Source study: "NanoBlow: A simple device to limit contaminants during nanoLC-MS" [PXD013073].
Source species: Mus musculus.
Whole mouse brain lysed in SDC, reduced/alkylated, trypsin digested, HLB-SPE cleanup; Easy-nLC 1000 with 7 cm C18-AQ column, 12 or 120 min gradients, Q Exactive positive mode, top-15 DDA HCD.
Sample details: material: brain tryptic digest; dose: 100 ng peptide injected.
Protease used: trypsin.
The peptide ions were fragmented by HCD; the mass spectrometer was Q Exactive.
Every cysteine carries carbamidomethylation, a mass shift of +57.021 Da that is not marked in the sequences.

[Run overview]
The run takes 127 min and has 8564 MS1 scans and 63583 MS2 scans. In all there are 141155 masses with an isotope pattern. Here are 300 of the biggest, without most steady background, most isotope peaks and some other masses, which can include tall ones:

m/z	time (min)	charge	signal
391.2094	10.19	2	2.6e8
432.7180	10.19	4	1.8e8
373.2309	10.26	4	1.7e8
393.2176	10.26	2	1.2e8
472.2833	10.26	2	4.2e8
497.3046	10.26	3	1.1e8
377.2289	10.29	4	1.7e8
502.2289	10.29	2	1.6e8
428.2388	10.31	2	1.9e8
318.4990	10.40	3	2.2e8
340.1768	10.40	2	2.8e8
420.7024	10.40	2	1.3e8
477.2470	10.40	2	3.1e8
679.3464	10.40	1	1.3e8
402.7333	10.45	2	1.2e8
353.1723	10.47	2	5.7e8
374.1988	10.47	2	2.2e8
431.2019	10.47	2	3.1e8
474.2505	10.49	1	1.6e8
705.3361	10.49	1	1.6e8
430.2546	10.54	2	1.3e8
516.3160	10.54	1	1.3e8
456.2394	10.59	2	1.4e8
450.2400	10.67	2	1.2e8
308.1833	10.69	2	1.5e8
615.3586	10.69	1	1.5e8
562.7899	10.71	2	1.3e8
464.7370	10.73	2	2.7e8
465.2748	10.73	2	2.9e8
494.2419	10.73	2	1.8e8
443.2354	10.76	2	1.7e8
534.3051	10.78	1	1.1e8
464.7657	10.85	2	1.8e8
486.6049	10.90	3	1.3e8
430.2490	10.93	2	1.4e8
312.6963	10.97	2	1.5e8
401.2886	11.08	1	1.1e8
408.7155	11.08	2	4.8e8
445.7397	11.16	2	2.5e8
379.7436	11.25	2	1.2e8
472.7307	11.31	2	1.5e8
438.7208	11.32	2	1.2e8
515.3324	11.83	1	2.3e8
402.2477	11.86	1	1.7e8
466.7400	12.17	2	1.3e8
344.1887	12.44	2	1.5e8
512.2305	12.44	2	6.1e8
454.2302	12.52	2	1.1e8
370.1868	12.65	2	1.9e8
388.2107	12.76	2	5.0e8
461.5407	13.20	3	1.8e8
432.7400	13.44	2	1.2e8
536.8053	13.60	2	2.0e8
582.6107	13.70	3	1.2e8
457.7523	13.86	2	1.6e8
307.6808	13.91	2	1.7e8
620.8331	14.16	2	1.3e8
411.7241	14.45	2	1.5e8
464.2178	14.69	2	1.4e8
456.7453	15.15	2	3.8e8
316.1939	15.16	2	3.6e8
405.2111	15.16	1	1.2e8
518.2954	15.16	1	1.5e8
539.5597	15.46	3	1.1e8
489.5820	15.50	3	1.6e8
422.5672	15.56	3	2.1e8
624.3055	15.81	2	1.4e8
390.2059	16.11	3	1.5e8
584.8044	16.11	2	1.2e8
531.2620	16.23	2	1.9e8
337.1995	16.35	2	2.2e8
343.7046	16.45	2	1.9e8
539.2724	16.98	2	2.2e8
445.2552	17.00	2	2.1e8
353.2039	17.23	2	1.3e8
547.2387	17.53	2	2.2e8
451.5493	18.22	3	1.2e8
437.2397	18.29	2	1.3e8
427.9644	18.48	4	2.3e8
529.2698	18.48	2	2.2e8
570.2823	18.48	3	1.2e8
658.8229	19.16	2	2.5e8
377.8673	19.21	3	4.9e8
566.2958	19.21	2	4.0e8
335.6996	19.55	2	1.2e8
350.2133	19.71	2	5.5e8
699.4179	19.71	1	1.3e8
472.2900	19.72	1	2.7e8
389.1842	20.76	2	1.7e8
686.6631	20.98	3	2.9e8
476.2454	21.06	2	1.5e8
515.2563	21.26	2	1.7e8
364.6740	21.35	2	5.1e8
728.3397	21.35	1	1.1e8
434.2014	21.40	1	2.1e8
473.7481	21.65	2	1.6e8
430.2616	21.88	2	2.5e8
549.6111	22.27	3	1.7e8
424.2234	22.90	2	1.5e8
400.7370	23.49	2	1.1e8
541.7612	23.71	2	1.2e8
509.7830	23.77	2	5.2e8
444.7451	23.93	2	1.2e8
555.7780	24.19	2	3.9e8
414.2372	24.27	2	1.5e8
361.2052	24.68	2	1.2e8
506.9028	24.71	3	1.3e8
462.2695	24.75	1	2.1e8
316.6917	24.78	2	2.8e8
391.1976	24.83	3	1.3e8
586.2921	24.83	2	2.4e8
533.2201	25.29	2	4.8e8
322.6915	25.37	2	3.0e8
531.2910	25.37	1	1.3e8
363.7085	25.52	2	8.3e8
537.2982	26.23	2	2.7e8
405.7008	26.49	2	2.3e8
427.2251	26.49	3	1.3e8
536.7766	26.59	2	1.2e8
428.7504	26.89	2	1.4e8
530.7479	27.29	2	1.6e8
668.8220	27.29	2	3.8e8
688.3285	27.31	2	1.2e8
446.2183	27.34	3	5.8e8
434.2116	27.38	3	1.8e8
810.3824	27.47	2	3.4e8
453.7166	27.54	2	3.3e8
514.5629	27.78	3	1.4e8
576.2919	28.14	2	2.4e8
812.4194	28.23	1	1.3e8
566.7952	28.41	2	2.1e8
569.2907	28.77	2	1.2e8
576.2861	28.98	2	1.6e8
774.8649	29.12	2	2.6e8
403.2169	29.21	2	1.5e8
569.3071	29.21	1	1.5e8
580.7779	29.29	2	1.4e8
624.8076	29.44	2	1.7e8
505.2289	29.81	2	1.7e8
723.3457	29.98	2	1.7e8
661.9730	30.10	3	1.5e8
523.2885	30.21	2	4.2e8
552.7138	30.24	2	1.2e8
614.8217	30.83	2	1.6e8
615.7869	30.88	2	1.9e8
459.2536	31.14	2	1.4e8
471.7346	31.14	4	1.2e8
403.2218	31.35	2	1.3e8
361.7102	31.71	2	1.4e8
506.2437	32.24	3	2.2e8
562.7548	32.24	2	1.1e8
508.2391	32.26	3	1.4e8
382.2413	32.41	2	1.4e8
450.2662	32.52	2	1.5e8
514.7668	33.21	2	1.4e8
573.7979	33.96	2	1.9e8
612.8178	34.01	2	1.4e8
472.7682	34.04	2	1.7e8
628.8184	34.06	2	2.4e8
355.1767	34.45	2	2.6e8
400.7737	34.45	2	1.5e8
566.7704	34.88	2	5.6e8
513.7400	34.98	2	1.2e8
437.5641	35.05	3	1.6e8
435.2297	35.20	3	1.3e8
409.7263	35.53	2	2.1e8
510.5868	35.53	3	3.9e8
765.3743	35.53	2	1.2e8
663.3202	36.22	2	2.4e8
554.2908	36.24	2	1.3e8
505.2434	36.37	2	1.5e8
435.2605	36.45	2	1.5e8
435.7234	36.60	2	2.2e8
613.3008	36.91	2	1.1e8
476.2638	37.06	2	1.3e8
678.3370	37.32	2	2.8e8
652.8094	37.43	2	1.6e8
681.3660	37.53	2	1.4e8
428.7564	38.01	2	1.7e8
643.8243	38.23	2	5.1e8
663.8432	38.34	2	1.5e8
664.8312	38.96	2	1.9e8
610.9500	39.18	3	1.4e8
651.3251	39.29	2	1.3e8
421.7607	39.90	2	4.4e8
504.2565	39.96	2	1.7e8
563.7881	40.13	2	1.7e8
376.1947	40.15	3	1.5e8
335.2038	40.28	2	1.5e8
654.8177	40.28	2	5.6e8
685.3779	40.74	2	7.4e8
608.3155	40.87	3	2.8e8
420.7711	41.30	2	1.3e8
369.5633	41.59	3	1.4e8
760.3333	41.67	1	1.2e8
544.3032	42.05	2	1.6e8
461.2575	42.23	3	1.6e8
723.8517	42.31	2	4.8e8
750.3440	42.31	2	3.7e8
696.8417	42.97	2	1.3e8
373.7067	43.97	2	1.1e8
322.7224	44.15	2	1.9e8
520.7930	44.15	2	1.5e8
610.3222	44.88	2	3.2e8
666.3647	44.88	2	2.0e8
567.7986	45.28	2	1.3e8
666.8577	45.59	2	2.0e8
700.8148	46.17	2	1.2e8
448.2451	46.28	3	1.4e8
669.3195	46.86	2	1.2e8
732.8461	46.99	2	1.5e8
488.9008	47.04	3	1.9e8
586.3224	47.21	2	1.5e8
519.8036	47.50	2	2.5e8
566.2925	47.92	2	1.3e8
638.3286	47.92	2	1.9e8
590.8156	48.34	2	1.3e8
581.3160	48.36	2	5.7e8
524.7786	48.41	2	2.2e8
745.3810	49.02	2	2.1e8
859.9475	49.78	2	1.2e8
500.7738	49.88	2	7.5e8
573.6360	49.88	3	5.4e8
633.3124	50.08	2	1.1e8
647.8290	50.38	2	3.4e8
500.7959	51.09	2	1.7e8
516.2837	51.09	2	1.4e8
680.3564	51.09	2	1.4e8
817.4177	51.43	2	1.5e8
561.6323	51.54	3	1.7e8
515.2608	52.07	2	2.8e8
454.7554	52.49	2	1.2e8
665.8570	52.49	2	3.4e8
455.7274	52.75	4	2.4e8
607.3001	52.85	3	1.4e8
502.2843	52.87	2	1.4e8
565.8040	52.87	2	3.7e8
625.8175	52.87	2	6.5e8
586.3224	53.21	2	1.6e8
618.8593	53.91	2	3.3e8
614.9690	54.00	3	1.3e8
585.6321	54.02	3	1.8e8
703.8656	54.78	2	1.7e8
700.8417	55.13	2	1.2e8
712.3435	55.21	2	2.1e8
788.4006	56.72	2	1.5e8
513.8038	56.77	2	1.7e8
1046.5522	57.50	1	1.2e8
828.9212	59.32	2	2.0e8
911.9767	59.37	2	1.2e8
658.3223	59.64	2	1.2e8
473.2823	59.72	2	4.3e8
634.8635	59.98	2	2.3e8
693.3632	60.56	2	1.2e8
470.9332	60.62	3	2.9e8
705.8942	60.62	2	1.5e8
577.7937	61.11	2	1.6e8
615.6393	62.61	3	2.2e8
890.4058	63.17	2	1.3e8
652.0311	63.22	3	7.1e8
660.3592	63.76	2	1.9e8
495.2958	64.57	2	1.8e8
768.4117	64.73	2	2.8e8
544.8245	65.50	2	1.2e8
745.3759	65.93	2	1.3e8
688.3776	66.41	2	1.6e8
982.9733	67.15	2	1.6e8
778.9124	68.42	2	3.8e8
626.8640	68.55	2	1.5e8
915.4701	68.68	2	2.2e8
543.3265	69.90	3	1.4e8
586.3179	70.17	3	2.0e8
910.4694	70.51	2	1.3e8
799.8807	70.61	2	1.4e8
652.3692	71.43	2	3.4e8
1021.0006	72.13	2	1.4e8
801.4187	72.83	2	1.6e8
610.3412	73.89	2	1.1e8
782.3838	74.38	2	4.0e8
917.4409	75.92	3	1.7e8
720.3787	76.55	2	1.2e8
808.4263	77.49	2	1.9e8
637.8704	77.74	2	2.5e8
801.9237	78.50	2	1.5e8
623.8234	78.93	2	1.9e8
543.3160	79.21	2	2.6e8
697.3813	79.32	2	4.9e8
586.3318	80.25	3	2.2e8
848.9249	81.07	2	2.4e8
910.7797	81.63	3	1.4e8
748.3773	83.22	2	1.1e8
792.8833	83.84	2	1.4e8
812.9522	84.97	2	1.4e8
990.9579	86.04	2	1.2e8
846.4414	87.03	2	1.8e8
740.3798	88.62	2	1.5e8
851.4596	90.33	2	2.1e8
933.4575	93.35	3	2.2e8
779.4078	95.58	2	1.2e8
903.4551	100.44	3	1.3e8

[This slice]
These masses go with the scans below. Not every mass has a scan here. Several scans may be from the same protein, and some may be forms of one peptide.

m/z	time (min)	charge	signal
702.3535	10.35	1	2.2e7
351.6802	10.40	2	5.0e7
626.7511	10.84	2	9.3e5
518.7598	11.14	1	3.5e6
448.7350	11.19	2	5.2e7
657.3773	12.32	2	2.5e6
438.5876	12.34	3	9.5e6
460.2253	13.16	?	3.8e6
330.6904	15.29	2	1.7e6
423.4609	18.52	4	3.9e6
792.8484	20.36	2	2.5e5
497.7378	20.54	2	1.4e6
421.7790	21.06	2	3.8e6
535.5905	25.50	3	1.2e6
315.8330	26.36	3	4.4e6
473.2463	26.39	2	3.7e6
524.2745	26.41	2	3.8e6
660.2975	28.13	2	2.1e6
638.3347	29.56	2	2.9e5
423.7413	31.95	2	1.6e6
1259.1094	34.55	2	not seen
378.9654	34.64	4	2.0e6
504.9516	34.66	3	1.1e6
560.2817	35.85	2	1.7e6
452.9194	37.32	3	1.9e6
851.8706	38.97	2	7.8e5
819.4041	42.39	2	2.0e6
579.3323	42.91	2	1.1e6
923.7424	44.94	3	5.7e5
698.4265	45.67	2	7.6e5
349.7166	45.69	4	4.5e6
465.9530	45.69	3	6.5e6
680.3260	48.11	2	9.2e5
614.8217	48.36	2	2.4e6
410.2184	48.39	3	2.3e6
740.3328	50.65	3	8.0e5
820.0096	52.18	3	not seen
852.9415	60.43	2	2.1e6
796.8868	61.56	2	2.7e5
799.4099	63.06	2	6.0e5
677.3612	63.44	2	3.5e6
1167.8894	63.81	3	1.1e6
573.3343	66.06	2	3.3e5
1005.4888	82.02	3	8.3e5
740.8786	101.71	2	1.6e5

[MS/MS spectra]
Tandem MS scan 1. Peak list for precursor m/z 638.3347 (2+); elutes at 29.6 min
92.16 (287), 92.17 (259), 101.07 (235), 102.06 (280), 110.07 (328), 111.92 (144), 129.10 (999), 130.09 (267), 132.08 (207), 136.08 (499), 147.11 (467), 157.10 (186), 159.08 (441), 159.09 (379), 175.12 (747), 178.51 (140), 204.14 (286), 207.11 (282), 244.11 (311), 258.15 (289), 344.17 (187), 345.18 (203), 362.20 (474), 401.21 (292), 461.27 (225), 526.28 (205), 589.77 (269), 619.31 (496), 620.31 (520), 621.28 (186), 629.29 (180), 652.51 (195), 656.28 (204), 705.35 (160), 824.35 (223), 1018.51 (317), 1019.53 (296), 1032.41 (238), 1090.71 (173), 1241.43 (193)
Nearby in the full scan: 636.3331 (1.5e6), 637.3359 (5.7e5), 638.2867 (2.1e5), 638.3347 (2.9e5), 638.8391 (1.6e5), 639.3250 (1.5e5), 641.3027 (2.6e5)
Possible peptides:
  TGVNENTVVSAGK	0.99
From: EH domain-binding protein 1 (Ehbp1, Q69ZW3)
Labelled peaks:
147.11,y1+
204.14,y2+
362.20,y4+
461.27,y5+
1018.51,y10+
159.08,b2+
258.15,b3+
129.10,y1-H2O+
130.09,y1-NH3+
345.18,y4-NH3+
102.06,imm. E

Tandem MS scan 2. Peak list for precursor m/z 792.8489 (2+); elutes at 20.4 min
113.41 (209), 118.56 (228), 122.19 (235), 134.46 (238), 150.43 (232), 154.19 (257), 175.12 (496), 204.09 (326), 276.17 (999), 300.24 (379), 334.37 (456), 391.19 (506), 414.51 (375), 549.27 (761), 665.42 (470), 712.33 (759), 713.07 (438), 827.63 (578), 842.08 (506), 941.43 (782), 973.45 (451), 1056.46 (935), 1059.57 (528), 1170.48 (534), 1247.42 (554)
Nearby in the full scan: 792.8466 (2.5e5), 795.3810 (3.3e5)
Possible peptides:
  EPTSNDTQYSADTR	0.99
From: Phosphatidylinositol 4-phosphate 5-kinase type-1 alpha (Pip5k1a, P70182)
Labelled peaks:
175.12,y1+
276.17,y2+
391.19,y3+
549.27,y5+
712.33,y6+
941.43,y8+
1056.46,y9+
1170.48,y10+

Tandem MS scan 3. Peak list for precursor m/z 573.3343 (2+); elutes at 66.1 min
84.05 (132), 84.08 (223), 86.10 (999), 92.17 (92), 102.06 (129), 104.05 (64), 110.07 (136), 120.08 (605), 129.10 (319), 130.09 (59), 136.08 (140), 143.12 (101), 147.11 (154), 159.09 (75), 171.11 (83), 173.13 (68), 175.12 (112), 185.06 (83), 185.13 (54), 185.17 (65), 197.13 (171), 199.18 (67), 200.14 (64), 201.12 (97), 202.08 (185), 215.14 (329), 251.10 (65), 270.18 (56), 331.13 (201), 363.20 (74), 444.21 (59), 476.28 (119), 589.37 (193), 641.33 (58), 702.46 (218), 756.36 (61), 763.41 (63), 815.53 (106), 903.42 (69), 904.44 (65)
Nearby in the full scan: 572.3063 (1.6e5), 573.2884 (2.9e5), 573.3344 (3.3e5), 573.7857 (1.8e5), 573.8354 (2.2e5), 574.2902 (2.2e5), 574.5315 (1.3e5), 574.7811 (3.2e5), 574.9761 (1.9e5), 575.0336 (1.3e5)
Possible peptides:
  SNELLLLTSR	0.99
From: Mitochondrial protein C2orf69 homolog (Q9D9H8)
Labelled peaks:
175.12,y1+
363.20,y3+
476.28,y4+
589.37,y5+
702.46,y6+
202.08,b2+
331.13,b3+
444.21,b4+
185.06,b2-NH3+
84.05,imm. E-H2O
86.10,imm. L/I
102.06,imm. E

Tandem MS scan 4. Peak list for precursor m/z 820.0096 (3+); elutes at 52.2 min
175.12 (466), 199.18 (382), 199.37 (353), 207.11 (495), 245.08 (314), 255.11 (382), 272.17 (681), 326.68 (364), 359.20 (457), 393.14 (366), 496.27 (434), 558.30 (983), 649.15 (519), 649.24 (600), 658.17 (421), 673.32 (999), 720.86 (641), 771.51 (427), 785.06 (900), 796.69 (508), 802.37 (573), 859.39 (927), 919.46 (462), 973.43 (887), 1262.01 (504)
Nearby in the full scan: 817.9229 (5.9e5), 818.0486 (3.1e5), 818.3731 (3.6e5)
Possible peptides:
  AYMQGEVEFEDGENGEDGAASPR	0.90
From: Inositol 1,4,5-trisphosphate-gated calcium channel ITPR1 (Itpr1, P11881)
Labelled peaks:
175.12,y1+
272.17,y2+
359.20,y3+
558.30,y6+
673.32,y7+
802.37,y8+
859.39,y9+
973.43,y10+
207.11,a2+

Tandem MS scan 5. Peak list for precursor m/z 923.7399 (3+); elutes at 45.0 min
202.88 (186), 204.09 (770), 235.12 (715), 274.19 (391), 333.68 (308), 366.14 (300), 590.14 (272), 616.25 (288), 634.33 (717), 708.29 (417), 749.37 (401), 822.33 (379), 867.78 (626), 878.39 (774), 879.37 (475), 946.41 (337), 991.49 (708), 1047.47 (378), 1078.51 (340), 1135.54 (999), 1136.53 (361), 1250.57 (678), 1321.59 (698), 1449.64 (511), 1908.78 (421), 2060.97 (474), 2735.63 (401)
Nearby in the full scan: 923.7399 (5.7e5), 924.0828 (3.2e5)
Possible peptides:
  HPSDEAANGPASGEQADGSLEDSCIVR	0.99
From: Sphingomyelin phosphodiesterase 3 (Smpd3, Q9JJY3)
Labelled peaks:
274.19,y2+
634.33,y5+
749.37,y6+
878.39,y7+
991.49,y8+
1078.51,y9+
1135.54,y10+
1250.57,y11+
1321.59,y12+
1449.64,y13+
235.12,b2+
708.29,b7+
822.33,b8+
879.37,b9+
1047.47,b11+
946.41,b20++

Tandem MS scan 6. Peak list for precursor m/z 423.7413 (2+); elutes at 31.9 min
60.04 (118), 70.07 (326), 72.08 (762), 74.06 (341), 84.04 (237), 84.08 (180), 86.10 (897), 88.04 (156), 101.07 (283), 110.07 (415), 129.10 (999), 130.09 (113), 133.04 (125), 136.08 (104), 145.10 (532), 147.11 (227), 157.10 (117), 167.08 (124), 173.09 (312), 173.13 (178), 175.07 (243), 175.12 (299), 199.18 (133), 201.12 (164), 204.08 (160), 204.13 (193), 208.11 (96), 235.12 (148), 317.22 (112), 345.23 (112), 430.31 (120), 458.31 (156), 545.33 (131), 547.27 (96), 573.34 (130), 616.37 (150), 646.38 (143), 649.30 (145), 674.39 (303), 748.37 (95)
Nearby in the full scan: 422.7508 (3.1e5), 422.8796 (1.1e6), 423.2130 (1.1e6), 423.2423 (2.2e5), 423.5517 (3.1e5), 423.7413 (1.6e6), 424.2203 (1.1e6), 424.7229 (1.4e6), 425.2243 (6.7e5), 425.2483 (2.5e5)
Possible peptides:
  TATDLIGR	0.99
From: WD repeat-containing protein 7 (Wdr7, Q920I9)
Labelled peaks:
175.12,y1+
345.23,y3+
458.31,y4+
573.34,y5+
674.39,y6+
173.09,b2+
74.06,a1+
145.10,a2+
86.10,imm. L/I
88.04,imm. D

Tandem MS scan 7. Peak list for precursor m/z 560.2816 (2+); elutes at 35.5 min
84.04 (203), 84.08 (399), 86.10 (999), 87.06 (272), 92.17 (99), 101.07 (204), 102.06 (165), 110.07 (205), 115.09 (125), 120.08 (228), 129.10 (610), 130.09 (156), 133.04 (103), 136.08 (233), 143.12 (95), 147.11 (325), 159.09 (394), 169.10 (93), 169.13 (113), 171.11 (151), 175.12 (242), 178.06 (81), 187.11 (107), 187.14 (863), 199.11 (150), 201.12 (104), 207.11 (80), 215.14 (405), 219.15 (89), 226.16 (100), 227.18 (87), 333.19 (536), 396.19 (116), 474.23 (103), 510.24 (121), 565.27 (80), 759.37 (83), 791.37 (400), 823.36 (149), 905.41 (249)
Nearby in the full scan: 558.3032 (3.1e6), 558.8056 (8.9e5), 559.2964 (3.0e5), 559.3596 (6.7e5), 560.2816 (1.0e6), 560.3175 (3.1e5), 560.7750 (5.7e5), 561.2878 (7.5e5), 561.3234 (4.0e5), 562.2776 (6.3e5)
Possible peptides:
  TLNPEFNER	0.99
From: Extended synaptotagmin-1 (Esyt1, Q3U7R1)
Labelled peaks:
175.12,y1+
565.27,y4+
791.37,y6+
396.19,y6++
905.41,y7+
215.14,b2+
187.14,a2+
84.04,imm. E-H2O
86.10,imm. L/I
87.06,imm. N
102.06,imm. E
120.08,imm. F

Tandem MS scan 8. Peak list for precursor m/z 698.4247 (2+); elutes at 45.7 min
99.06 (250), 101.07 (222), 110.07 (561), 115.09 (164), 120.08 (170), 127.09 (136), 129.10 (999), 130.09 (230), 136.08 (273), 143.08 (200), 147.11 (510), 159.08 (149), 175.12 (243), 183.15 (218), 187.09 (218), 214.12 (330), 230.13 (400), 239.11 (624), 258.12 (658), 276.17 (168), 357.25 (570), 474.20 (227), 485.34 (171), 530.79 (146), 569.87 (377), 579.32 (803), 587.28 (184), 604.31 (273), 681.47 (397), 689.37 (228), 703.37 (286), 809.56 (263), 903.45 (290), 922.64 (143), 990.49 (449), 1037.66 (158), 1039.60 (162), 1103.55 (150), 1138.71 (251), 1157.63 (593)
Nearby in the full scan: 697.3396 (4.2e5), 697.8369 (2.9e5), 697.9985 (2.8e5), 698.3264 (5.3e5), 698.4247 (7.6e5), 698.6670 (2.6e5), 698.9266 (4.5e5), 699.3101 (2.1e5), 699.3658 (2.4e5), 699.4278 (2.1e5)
Possible peptides:
  AWTDIKPVKPIK	0.99
From: Microtubule-associated protein 6 (Map6, Q7TSJ2)
Labelled peaks:
147.11,y1+
357.25,y3+
485.34,y4+
681.47,y6+
809.56,y7+
922.64,y8+
1037.66,y9+
1138.71,y10+
569.87,y10++
258.12,b2+
474.20,b4+
587.28,b5+
1039.60,b9+
129.10,y1-H2O+
130.09,y1-NH3+
230.13,a2+

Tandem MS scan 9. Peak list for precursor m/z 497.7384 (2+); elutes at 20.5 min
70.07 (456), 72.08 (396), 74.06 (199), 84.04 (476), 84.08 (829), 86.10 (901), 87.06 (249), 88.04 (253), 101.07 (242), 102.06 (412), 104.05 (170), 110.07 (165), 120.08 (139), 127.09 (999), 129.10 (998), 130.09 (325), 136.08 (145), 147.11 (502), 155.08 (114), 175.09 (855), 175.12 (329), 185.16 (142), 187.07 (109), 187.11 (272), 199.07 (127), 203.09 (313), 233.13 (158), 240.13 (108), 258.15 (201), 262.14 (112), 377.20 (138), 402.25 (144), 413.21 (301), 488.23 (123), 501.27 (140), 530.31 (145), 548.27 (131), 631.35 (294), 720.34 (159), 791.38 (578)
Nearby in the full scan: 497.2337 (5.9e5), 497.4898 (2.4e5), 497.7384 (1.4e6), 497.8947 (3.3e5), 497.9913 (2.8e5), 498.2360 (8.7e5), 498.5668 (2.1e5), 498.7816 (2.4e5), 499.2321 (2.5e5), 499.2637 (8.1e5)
Possible peptides:
  [Acetyl]-SSM[Oxidation]TQNLR	0.90
  AMADEVTEK as its M+1 isotope	0.10
From: Acyl-coenzyme A thioesterase 13 (Acot13, Q9CQR4)
Labelled peaks under the best match:
175.12,y1+
402.25,y3+
530.31,y4+
631.35,y5+
199.07,b2-H2O+
102.06,a1+
74.06,imm. T
84.04,imm. Q-NH3
86.10,imm. L/I
87.06,imm. N
101.07,imm. Q
104.05,imm. M

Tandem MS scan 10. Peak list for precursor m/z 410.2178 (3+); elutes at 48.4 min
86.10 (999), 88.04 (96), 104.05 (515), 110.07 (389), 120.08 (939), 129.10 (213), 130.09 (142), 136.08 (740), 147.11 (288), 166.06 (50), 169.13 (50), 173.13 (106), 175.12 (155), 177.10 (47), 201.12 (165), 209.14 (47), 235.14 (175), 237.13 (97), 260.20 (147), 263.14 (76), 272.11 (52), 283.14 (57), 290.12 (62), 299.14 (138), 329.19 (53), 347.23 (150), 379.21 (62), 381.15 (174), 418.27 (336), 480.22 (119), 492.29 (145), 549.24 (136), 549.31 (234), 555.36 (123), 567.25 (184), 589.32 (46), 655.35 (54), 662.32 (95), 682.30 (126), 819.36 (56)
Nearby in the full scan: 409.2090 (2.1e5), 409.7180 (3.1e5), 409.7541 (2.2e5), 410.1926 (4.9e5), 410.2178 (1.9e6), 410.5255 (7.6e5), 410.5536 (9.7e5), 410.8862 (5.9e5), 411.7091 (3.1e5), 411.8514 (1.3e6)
Possible peptides:
  DQHVSIMASLK	0.99
From: Microtubule-associated protein 6 (Map6, Q7TSJ2)
Labelled peaks:
147.11,y1+
260.20,y2+
347.23,y3+
418.27,y4+
549.31,y5+
329.19,y9+++
381.15,b3+
480.22,b4+
567.25,b5+
129.10,y1-H2O+
130.09,y1-NH3+
201.12,y4-NH3++
549.24,b5-H2O+
88.04,a1+
209.14,internal HV-CO
237.13,internal HV
272.11,internal MAS-H2O
290.12,internal MAS
86.10,imm. L/I
104.05,imm. M
110.07,imm. H

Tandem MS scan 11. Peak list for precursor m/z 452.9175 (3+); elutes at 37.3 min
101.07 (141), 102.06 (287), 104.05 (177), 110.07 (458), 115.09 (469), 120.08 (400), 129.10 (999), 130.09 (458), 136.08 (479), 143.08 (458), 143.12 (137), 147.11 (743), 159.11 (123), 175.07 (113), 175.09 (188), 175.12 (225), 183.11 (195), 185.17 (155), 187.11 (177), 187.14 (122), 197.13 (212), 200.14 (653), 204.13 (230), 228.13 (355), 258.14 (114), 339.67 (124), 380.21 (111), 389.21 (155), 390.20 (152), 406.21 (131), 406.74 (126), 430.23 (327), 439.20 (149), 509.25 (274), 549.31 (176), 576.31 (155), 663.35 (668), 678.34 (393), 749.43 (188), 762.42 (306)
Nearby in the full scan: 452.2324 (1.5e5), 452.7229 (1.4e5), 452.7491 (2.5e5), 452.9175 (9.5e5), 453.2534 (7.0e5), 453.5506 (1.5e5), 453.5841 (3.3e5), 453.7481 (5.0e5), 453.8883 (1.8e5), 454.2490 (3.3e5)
Relative to scan 10, this peptide measures about 128.10 Da heavier. The peaks in common include scan 10's y1+ and y5+. Moved by the same mass: that scan's b3+ to 509.25 (b4+ here).
Possible peptides:
  KDQHVSIMASLK	0.90
From: Microtubule-associated protein 6 (Map6, Q7TSJ2)
Labelled peaks:
147.11,y1+
549.31,y5+
749.43,y7+
509.25,b4+
129.10,y1-H2O+
130.09,y1-NH3+
339.67,b6-NH3++
101.07,imm. Q
104.05,imm. M
110.07,imm. H

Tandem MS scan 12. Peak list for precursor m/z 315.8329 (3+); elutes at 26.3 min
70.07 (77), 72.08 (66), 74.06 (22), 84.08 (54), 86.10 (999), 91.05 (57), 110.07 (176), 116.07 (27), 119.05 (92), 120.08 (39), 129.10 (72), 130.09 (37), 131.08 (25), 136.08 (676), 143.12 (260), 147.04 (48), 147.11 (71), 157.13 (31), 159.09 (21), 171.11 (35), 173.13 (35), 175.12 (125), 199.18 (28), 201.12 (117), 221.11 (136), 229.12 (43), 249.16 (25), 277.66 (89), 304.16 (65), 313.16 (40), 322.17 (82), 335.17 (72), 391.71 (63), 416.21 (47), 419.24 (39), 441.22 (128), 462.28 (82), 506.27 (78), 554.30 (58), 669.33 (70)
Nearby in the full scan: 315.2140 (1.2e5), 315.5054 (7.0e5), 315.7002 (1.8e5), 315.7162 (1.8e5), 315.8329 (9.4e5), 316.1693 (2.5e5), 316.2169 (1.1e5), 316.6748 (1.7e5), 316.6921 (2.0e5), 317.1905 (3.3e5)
Possible peptides:
  YLDIHER	0.99
From: Mitochondrial import inner membrane translocase subunit Tim10 (Timm10, P62073)
Labelled peaks:
175.12,y1+
304.16,y2+
441.22,y3+
221.11,y3++
554.30,y4+
277.66,y4++
669.33,y5+
335.17,y5++
391.71,y6++
249.16,a2+
201.12,internal LD-CO
229.12,internal LD
86.10,imm. L/I
110.07,imm. H
136.08,imm. Y

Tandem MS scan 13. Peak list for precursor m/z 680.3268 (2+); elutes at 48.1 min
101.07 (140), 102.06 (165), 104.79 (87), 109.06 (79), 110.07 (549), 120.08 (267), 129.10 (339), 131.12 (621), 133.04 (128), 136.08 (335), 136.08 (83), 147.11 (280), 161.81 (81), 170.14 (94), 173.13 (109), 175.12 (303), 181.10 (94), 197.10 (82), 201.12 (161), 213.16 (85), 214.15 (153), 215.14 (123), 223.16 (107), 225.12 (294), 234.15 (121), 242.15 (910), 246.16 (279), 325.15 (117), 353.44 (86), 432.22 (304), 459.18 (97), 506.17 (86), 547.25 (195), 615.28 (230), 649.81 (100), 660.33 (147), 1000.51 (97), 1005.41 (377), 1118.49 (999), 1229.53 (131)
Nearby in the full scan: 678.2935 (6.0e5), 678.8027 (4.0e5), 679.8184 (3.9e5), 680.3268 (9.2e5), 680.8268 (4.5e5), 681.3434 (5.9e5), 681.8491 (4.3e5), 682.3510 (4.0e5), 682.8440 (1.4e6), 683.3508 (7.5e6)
Possible peptides:
  LQLDDDIDGEAR	0.99
From: Sorting nexin-30 (Snx30, Q8CE50)
Labelled peaks:
175.12,y1+
246.16,y2+
432.22,y4+
547.25,y5+
660.33,y6+
1005.41,y9+
1118.49,y10+
242.15,b2+
1229.53,y11-NH3+
225.12,b2-NH3+
214.15,a2+
459.18,internal LDDD
101.07,imm. Q
102.06,imm. E

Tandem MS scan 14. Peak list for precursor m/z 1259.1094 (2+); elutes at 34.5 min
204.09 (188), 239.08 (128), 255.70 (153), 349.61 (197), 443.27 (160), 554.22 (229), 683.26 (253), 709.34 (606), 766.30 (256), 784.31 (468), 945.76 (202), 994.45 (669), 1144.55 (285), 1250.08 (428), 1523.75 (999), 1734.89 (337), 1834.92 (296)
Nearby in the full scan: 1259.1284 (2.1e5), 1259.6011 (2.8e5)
Possible peptides:
  TEGHEETPLPPAQSQTQEGGPAAGK	0.60
  anything else	0.40
From: Microtubule-associated protein 6 (Map6, Q7TSJ2), if the peptide is right
Labelled peaks:
443.27,y5+
1523.75,y16+
1834.92,y19+
554.22,b5+
683.26,b6+
784.31,b7+
994.45,b9+
766.30,b7-H2O+
1250.08,precursor-H2O++

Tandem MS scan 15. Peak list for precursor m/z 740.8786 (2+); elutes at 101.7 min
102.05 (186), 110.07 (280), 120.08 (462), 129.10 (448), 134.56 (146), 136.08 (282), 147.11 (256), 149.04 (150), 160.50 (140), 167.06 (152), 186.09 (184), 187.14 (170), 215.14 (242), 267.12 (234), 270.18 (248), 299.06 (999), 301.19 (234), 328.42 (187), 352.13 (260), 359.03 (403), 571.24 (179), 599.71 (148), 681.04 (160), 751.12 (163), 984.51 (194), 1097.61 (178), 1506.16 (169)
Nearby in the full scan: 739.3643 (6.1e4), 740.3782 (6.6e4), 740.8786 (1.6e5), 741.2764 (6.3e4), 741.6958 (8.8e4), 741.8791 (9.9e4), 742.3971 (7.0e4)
Possible peptides: not identified

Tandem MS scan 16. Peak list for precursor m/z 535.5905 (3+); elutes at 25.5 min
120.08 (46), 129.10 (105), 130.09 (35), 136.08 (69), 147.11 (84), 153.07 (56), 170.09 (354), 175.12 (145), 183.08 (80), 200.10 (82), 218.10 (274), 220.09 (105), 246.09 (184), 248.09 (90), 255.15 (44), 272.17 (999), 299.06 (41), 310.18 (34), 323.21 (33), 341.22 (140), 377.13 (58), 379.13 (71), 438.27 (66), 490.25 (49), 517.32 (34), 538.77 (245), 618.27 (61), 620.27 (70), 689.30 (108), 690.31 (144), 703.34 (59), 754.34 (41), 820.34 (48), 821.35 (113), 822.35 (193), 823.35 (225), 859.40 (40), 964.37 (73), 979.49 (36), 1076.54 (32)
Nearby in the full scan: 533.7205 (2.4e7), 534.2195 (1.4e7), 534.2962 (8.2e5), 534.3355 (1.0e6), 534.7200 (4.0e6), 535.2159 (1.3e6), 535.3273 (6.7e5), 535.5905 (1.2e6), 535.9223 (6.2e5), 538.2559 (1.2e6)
Possible peptides:
  AQEAEPPKSEESFR	0.90
From: Protein unc-13 homolog A (Unc13a, Q4KUS2)
Labelled peaks:
175.12,y1+
754.34,y6+
979.49,y8+
490.25,y8++
1076.54,y9+
538.77,y9++
703.34,y12++
200.10,b2+
183.08,b2-NH3+
120.08,imm. F

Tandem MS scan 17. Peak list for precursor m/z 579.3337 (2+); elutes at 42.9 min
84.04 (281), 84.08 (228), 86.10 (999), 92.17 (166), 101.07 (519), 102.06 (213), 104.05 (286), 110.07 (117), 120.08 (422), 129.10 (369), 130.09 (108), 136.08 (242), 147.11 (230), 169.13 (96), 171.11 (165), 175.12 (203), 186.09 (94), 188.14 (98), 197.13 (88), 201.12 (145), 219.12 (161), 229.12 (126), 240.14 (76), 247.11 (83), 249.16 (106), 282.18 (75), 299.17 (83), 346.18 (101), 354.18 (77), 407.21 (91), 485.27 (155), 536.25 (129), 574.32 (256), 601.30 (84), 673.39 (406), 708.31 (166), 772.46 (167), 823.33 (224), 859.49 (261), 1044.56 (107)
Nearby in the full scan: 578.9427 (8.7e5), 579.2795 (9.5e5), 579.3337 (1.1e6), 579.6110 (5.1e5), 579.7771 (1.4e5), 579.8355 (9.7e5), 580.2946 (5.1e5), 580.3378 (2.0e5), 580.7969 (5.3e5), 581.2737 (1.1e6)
Possible peptides:
  LGQSVVADQLK	0.99
From: Adenylate cyclase type 9 (Adcy9, P51830)
Labelled peaks:
147.11,y1+
574.32,y5+
673.39,y6+
772.46,y7+
859.49,y8+
1044.56,y10+
171.11,b2+
299.17,b3+
485.27,b5+
129.10,y1-H2O+
130.09,y1-NH3+
84.04,imm. Q-NH3
84.08,imm. K-NH3
86.10,imm. L/I
101.07,imm. Q

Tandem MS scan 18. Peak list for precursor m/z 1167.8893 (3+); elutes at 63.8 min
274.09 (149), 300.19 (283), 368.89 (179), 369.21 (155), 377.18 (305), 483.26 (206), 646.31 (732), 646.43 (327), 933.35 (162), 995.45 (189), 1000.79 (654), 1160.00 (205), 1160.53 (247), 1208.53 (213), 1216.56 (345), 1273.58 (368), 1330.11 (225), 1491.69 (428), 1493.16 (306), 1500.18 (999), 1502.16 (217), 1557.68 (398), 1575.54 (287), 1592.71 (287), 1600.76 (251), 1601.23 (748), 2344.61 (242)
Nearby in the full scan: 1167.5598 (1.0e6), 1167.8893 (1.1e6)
Possible peptides:
  SVISNPNENLINSNPVHNSDSANTEQAYLSDR as its M+2 isotope	0.35
  SVISN[Deamidated]PNENLINSNPVHNSDSANTEQAYLSDR as its M+1 isotope	0.10
  SVISNPN[Deamidated]ENLINSNPVHNSDSANTEQAYLSDR as its M+1 isotope	0.05
  anything else	0.50
From: BTB/POZ domain-containing protein 8 (Btbd8, D3YUB6), if the peptide is right
Labelled peaks under the best match:
377.18,y3+
1160.00,y21++
1216.56,y22++
1330.11,y24++
1500.18,y27++
1600.76,y29++
300.19,b3+
1491.69,y27-NH3++
369.21,b4-H2O+
483.26,b5-H2O+

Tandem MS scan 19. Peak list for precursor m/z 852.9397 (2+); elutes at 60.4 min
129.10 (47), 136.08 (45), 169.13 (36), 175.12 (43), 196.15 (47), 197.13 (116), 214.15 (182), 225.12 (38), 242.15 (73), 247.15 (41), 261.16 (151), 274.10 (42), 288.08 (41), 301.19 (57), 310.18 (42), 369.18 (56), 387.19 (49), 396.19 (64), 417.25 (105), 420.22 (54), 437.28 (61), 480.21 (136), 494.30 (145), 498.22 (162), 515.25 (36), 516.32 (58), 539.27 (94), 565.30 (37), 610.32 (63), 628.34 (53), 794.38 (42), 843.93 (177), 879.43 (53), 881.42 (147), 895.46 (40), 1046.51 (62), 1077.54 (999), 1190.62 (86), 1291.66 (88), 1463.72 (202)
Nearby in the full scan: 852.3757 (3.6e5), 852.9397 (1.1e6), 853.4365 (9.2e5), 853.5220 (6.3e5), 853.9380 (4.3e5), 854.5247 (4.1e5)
Possible peptides:
  QIGDTLPVSCTISASR	0.99
From: CD166 antigen (Alcam, Q61490)
Labelled peaks:
175.12,y1+
420.22,y4+
794.38,y7+
881.42,y8+
1077.54,y10+
539.27,y10++
1190.62,y11+
1291.66,y12+
1463.72,y14+
242.15,b2+
515.25,b5+
628.34,b6+
225.12,b2-NH3+
396.19,b4-H2O+
498.22,b5-NH3+
610.32,b6-H2O+
214.15,a2+
843.93,precursor-H2O++
169.13,internal PV-CO
197.13,internal PV
274.10,internal GDT
387.19,internal IGDT

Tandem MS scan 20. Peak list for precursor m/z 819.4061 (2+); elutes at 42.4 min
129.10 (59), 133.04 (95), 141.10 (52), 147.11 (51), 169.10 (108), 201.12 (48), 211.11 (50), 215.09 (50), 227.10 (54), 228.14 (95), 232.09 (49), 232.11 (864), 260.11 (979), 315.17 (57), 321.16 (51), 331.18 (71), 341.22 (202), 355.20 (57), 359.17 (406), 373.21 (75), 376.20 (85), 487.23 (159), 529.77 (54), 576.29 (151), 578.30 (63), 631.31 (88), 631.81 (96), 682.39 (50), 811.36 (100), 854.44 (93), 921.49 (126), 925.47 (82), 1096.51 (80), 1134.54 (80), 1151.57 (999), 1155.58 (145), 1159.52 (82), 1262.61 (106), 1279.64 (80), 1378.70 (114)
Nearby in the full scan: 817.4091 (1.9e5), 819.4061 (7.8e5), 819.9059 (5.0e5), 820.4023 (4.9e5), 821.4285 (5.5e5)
Possible peptides:
  CVVQPEAGDLNNPPK	0.99
From: Inositol 1,4,5-trisphosphate-gated calcium channel ITPR1 (Itpr1, P11881)
Labelled peaks:
147.11,y1+
341.22,y3+
682.39,y6+
854.44,y8+
925.47,y9+
1151.57,y11+
576.29,y11++
1279.64,y12+
1378.70,y13+
260.11,b2+
359.17,b3+
487.23,b4+
129.10,y1-H2O+
1134.54,y11-NH3+
1262.61,y12-NH3+
631.31,y12-H2O++
133.04,a1+
232.11,a2+
331.18,a3+
227.10,internal PE
228.14,internal VQ
631.81,y12-H2O++ isotope

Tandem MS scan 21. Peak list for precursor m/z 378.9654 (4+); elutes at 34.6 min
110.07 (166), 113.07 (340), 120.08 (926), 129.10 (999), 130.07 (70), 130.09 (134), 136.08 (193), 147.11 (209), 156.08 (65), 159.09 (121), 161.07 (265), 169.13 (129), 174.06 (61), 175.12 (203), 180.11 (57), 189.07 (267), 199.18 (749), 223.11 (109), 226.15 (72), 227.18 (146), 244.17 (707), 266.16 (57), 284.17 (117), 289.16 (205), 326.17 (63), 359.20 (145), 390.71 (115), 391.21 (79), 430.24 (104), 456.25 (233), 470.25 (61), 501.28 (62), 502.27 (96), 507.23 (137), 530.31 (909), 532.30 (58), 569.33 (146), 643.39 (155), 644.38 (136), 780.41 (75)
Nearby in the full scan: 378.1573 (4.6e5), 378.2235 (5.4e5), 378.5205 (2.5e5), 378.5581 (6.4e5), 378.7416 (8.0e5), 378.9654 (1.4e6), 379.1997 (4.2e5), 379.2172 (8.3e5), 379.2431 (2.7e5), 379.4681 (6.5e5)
Possible peptides:
  FKDTIKPVNWHK	0.90
From: Cell cycle control protein 50A (Tmem30a, Q8VEK0)
Labelled peaks:
147.11,y1+
284.17,y2+
470.25,y3+
780.41,y6+
390.71,y6++
456.25,b11+++
129.10,y1-H2O+
130.09,y1-NH3+
266.16,y2-H2O+
110.07,imm. H
120.08,imm. F
159.09,imm. W

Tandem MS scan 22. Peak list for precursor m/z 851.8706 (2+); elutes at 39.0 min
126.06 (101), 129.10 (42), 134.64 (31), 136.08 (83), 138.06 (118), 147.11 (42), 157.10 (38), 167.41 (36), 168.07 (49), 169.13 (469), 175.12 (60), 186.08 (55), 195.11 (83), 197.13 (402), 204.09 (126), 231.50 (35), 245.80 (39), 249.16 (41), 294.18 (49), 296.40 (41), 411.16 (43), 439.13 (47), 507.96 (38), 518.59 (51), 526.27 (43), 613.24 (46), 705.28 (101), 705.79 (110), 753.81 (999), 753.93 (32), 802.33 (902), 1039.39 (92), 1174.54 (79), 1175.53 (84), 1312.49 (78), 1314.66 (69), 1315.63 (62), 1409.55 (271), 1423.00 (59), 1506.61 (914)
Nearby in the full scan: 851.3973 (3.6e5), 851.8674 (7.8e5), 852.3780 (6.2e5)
Possible peptides:
  VPPPSWSEQCECAR	0.99
From: MKIAA1232 protein (Dlg3, Q80TH1)
Labelled peaks:
175.12,y1+
1039.39,y8+
613.24,y9++
1312.49,y10+
1409.55,y11+
705.28,y11++
1506.61,y12+
753.81,y12++
802.33,y13++
197.13,b2+
294.18,b3+
169.13,a2+
195.11,internal PP
705.79,y11++ isotope

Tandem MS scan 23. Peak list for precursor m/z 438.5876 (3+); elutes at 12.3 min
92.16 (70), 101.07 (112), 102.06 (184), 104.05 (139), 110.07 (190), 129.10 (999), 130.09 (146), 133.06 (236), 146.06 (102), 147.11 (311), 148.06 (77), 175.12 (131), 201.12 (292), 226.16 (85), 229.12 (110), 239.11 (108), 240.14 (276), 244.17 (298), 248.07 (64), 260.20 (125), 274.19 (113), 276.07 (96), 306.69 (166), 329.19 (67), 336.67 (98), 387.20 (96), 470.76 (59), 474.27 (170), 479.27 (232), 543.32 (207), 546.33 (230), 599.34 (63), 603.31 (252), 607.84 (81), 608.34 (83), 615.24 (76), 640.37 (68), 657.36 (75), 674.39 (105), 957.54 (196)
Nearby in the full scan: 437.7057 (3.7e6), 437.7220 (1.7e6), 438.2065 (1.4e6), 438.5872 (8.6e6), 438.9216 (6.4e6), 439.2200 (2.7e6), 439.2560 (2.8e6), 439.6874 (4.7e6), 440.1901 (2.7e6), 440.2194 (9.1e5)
Possible peptides:
  VEKPSVQSSKPK	0.99
From: Microtubule-associated protein 6 (Map6, Q7TSJ2)
Labelled peaks:
147.11,y1+
244.17,y2+
546.33,y5+
674.39,y6+
957.54,y9+
479.27,y9++
543.32,y10++
607.84,y11++
229.12,b2+
640.37,b6+
129.10,y1-H2O+
130.09,y1-NH3+
226.16,y2-H2O+
657.36,y6-NH3+
470.76,y9-NH3++
599.34,y11-NH3++
201.12,a2+
101.07,imm. Q
102.06,imm. E
608.34,y11++ isotope

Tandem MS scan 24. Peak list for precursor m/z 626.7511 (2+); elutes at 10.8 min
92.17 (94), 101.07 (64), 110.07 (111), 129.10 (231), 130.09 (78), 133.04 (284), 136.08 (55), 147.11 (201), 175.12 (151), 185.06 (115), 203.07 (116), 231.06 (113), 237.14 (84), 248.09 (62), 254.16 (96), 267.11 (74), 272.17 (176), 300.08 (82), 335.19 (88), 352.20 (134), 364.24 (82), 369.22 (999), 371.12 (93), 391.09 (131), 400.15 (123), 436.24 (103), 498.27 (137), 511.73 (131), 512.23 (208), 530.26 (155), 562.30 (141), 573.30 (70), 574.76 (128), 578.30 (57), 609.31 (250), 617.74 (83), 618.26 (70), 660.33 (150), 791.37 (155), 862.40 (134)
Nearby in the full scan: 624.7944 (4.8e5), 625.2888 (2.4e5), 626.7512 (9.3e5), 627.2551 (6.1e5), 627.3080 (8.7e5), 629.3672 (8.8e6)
Possible peptides:
  DDCAMSHTSTK	0.99
From: Disks large-associated protein 2 (Dlgap2, Q8BJ42)
Labelled peaks:
147.11,y1+
335.19,y3+
436.24,y4+
573.30,y5+
660.33,y6+
791.37,y7+
862.40,y8+
511.73,y9++
231.06,b2+
391.09,b3+
129.10,y1-H2O+
130.09,y1-NH3+
203.07,a2+
617.74,precursor-H2O++
110.07,imm. H
133.04,imm. C(cam)

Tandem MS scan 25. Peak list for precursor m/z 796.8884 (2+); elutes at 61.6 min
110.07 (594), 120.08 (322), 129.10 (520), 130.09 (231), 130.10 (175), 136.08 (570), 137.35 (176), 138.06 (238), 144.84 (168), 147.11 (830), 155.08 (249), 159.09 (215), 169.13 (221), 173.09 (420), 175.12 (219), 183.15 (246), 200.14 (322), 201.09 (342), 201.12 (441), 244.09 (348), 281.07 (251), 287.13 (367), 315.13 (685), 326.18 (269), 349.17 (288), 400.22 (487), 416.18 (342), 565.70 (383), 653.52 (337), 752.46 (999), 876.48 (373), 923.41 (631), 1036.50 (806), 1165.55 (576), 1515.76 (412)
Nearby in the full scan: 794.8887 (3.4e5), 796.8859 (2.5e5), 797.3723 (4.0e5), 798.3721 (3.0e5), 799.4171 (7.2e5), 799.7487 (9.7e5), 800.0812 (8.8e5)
Possible peptides:
  AENLELSDLCVSDK	0.95
From: EH domain-binding protein 1 (Ehbp1, Q69ZW3)
Labelled peaks:
147.11,y1+
349.17,y3+
923.41,y8+
1036.50,y9+
1165.55,y10+
201.09,b2+
315.13,b3+
129.10,y1-H2O+
130.09,y1-NH3+
173.09,a2+
287.13,a3+

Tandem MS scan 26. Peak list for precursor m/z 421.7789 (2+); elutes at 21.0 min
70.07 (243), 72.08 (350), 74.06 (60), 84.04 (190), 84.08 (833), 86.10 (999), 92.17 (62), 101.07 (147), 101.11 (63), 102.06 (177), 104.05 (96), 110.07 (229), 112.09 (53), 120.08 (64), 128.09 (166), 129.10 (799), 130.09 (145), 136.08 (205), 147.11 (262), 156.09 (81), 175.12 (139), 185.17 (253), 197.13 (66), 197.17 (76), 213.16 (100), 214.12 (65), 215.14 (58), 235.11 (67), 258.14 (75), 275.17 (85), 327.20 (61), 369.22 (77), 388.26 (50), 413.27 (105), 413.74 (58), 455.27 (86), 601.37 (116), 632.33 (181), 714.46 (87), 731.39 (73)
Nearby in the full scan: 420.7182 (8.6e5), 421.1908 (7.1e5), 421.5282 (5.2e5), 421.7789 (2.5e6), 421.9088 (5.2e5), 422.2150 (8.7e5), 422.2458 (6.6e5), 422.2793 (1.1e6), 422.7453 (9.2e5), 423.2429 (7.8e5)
Possible peptides:
  KINVLQK	0.98
From: ERC protein 2 (Erc2, Q6PH08) (or a close relative)
Labelled peaks:
147.11,y1+
275.17,y2+
388.26,y3+
601.37,y5+
714.46,y6+
129.10,y1-H2O+
130.09,y1-NH3+
258.14,y2-NH3+
101.11,a1+
413.27,precursor-NH3++
327.20,internal INV
72.08,imm. V
84.04,imm. Q-NH3
84.08,imm. K-NH3
86.10,imm. L/I
101.07,imm. Q

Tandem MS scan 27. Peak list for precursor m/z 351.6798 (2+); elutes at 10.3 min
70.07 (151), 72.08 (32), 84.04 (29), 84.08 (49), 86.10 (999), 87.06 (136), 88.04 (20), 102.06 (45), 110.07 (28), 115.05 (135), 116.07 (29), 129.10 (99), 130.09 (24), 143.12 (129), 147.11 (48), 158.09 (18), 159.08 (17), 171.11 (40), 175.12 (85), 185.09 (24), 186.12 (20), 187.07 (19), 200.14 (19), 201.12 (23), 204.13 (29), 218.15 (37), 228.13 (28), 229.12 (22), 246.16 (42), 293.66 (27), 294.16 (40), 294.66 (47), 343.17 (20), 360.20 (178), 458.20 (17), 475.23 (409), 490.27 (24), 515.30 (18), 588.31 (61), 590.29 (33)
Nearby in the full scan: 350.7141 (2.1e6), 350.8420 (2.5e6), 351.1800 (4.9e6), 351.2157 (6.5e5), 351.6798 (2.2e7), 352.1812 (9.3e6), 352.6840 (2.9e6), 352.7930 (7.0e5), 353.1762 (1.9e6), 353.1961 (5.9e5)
Possible peptides:
  GGLDNAR	0.99
From: Glutamine synthetase (Glul, P15105)
Labelled peaks:
175.12,y1+
246.16,y2+
360.20,y3+
475.23,y4+
588.31,y5+
294.66,y5++
115.05,b2+
228.13,b3+
158.09,y1-NH3+
458.20,y4-NH3+
87.06,a2+
200.14,a3+
343.17,precursor-NH3++
143.12,internal GL-CO
171.11,internal GL
201.12,internal LD-CO
229.12,internal LD
86.10,imm. L/I
88.04,imm. D

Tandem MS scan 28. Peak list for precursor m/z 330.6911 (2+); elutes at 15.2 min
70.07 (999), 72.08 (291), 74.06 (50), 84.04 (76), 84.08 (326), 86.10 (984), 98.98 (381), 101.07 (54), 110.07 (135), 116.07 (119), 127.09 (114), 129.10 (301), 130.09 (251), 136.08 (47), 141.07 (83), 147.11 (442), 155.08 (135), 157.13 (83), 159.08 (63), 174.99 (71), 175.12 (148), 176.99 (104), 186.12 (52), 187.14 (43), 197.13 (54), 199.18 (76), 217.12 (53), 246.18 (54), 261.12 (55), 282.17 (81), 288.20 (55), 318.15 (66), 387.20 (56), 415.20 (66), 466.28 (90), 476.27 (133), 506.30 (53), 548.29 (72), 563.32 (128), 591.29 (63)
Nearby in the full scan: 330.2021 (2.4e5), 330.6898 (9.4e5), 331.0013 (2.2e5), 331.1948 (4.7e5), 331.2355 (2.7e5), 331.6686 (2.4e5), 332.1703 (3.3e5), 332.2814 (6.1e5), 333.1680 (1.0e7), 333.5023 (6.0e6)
Possible peptides: unidentified

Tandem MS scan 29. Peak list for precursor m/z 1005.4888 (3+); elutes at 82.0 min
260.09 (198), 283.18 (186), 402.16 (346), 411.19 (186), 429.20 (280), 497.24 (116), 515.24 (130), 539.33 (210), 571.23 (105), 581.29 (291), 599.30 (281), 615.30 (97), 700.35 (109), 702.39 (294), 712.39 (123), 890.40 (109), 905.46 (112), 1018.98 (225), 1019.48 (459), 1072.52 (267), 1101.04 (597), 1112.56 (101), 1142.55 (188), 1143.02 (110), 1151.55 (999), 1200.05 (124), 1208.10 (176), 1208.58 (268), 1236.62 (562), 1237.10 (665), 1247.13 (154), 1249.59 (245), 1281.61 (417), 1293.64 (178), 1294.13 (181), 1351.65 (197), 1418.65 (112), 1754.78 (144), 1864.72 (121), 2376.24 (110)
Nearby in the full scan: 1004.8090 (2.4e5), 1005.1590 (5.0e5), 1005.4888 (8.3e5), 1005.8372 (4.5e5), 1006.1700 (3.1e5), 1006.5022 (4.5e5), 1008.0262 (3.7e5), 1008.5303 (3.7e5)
Possible peptides:
  EALDLGITGPEGIEISHPEELEAEATHR as its M+1 isotope	0.40
  anything else	0.60
From: Dihydropyrimidinase-related protein 5 (Dpysl5, Q9EQF6), if the peptide is right
Labelled peaks:
1281.61,y11+
1418.65,y12+
1072.52,y19++
1151.55,y21++
1208.10,y22++
1236.62,y23++
429.20,b4+
599.30,b6+
712.39,b7+
1101.04,b21++
1351.65,b26++
1142.55,y21-H2O++
1143.02,y21-NH3++
411.19,b4-H2O+
581.29,b6-H2O+

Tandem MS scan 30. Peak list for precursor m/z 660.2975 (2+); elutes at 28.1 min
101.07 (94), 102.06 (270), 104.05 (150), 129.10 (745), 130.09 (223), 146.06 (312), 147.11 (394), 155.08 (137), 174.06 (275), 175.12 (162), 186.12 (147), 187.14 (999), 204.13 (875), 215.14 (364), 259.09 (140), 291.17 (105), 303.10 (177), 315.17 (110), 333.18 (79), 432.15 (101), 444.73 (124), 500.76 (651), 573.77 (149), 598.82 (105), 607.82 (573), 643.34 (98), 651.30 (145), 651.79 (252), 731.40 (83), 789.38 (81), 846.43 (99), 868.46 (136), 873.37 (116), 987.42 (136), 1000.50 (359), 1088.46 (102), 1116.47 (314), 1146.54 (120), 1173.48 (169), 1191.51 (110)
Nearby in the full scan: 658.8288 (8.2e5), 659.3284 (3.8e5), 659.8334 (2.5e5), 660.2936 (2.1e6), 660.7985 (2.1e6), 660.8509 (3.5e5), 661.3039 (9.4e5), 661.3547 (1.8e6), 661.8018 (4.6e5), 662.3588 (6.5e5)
Possible peptides:
  [Acetyl]-MEEVRGENEGK	0.99
From: Transcription elongation factor A protein-like 3 (Tceal3, Q8R0A5)
Labelled peaks:
147.11,y1+
204.13,y2+
333.18,y3+
789.38,y7+
444.73,y8++
1146.54,y10+
573.77,y10++
174.06,b1+
303.10,b2+
432.15,b3+
873.37,b7+
987.42,b8+
1116.47,b9+
1173.48,b10+
129.10,y1-H2O+
130.09,y1-NH3+
186.12,y2-H2O+
315.17,y3-H2O+
146.06,a1+
651.30,precursor-H2O++
651.79,precursor-NH3++
259.09,internal EE
102.06,imm. E
104.05,imm. M

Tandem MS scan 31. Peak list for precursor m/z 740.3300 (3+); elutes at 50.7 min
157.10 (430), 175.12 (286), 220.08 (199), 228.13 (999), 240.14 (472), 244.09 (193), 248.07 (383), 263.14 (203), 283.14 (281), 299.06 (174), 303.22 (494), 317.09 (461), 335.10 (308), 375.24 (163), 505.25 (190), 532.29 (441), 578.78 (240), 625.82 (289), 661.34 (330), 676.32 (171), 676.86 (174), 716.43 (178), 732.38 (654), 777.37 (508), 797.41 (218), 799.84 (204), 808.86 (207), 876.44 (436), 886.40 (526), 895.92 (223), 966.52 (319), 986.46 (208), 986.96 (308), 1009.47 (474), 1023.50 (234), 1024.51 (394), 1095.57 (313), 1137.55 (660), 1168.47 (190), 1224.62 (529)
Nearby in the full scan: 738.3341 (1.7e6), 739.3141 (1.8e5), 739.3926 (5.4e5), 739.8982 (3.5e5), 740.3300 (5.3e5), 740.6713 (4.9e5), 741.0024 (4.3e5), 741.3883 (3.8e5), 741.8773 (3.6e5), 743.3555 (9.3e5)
Possible peptides:
  CSSIGVQDSEFPDHQPYPR	0.90
From: Disks large-associated protein 2 (Dlgap2, Q8BJ42)
Labelled peaks:
175.12,y1+
532.29,y4+
797.41,y6+
1009.47,y8+
505.25,y8++
578.78,y9++
886.40,y15++
986.46,y17++
248.07,b2+
335.10,b3+
799.84,y13-NH3++
317.09,b3-H2O+
220.08,a2+
986.96,y17++ isotope

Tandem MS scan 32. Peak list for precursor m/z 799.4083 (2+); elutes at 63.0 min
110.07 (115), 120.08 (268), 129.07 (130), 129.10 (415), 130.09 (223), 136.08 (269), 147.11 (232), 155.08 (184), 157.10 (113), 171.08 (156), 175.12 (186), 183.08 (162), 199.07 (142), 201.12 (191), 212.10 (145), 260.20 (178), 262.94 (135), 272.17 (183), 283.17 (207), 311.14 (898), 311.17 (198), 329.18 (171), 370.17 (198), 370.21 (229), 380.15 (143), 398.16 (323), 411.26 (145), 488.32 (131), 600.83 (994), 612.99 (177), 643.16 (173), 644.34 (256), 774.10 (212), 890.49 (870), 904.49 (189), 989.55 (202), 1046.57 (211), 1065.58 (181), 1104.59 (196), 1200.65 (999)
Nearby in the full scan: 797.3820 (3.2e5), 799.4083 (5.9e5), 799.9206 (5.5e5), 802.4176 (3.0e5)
Possible peptides:
  [Gln->pyro-Glu]-QAQSPGGVSSEVEVLK	0.99
From: Liprin-alpha-3 (Ppfia3, P60469)
Labelled peaks:
147.11,y1+
260.20,y2+
488.32,y4+
890.49,y8+
989.55,y9+
1046.57,y10+
1200.65,y12+
600.83,y12++
644.34,y13++
183.08,b2+
311.14,b3+
398.16,b4+
129.10,y1-H2O+
130.09,y1-NH3+
380.15,b4-H2O+
155.08,a2+
370.17,a4+
157.10,internal GV
212.10,internal PGG

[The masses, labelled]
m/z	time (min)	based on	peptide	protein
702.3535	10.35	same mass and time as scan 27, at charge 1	GGLDNAR	Glul
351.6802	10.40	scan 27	GGLDNAR	Glul
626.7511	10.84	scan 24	DDCAMSHTSTK	Dlgap2
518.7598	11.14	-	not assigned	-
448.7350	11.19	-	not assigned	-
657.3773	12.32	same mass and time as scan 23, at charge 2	VEKPSVQSSKPK	Map6
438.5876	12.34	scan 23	VEKPSVQSSKPK	Map6
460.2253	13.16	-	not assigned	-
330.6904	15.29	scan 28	not assigned	-
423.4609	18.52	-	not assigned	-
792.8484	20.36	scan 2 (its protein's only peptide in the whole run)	EPTSNDTQYSADTR	Pip5k1a (rests on one peptide)
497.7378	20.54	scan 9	[Acetyl]-SSM[Oxidation]TQNLR	Acot13
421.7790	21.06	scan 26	KINVLQK	Erc2 (or a close relative)
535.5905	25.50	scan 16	AQEAEPPKSEESFR	Unc13a
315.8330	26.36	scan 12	YLDIHER	Timm10
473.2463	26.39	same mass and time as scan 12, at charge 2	YLDIHER	Timm10
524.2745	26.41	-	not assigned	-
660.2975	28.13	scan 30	[Acetyl]-MEEVRGENEGK	Tceal3
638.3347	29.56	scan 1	TGVNENTVVSAGK	Ehbp1
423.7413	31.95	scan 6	TATDLIGR	Wdr7
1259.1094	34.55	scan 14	TEGHEETPLPPAQSQTQEGGPAAGK (uncertain)	Map6, if the peptide is right
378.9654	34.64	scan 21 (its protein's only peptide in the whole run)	FKDTIKPVNWHK	Tmem30a (rests on one peptide)
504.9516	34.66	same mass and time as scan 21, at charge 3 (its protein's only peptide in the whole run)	FKDTIKPVNWHK	Tmem30a (rests on one peptide)
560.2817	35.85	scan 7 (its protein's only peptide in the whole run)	TLNPEFNER	Esyt1 (rests on one peptide)
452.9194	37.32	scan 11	KDQHVSIMASLK	Map6
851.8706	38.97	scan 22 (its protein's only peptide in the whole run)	VPPPSWSEQCECAR	Dlg3 (rests on one peptide)
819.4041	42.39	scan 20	CVVQPEAGDLNNPPK	Itpr1
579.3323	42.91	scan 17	LGQSVVADQLK	Adcy9
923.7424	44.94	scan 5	HPSDEAANGPASGEQADGSLEDSCIVR	Smpd3
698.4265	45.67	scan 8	AWTDIKPVKPIK	Map6
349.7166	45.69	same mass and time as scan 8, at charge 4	AWTDIKPVKPIK	Map6
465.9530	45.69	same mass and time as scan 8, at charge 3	AWTDIKPVKPIK	Map6
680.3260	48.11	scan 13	LQLDDDIDGEAR	Snx30
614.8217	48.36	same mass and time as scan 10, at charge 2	DQHVSIMASLK	Map6
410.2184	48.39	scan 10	DQHVSIMASLK	Map6
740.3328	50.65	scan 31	CSSIGVQDSEFPDHQPYPR	Dlgap2
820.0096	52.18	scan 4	AYMQGEVEFEDGENGEDGAASPR	Itpr1
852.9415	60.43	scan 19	QIGDTLPVSCTISASR	Alcam
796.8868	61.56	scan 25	AENLELSDLCVSDK	Ehbp1
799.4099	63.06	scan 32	[Gln->pyro-Glu]-QAQSPGGVSSEVEVLK	Ppfia3
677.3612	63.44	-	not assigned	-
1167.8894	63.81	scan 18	SVISNPNENLINSNPVHNSDSANTEQAYLSDR as its M+2 isotope (only a guess)	Btbd8, if the peptide is right
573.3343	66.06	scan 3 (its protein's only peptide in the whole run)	SNELLLLTSR	Mitochondrial protein C2orf69 homolog (Q9D9H8) (rests on one peptide)
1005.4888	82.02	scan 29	EALDLGITGPEGIEISHPEELEAEATHR as its M+1 isotope (only a guess)	Dpysl5, if the peptide is right
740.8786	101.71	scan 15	not assigned	-

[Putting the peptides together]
- Scans 1 and 25: 2 peptides of EH domain-binding protein 1 (Ehbp1, Q69ZW3). These scans cover residues 421-433 and 701-714 of its 1231 residues.
- Scans 4 and 20: 2 peptides of Inositol 1,4,5-trisphosphate-gated calcium channel ITPR1 (Itpr1, P11881). These scans cover residues 37-51 and 2127-2149 of its 2749 residues.
- Scans 8, 10, 11 and 23: 4 peptides of Microtubule-associated protein 6 (Map6, Q7TSJ2). These scans cover residues 436-447, 503-514 and 739-750 of its 906 residues. Scan 14 may belong here too.
- Scans 24 and 31: 2 peptides of Disks large-associated protein 2 (Dlgap2, Q8BJ42). These scans cover residues 177-187 and 718-736 of its 1059 residues.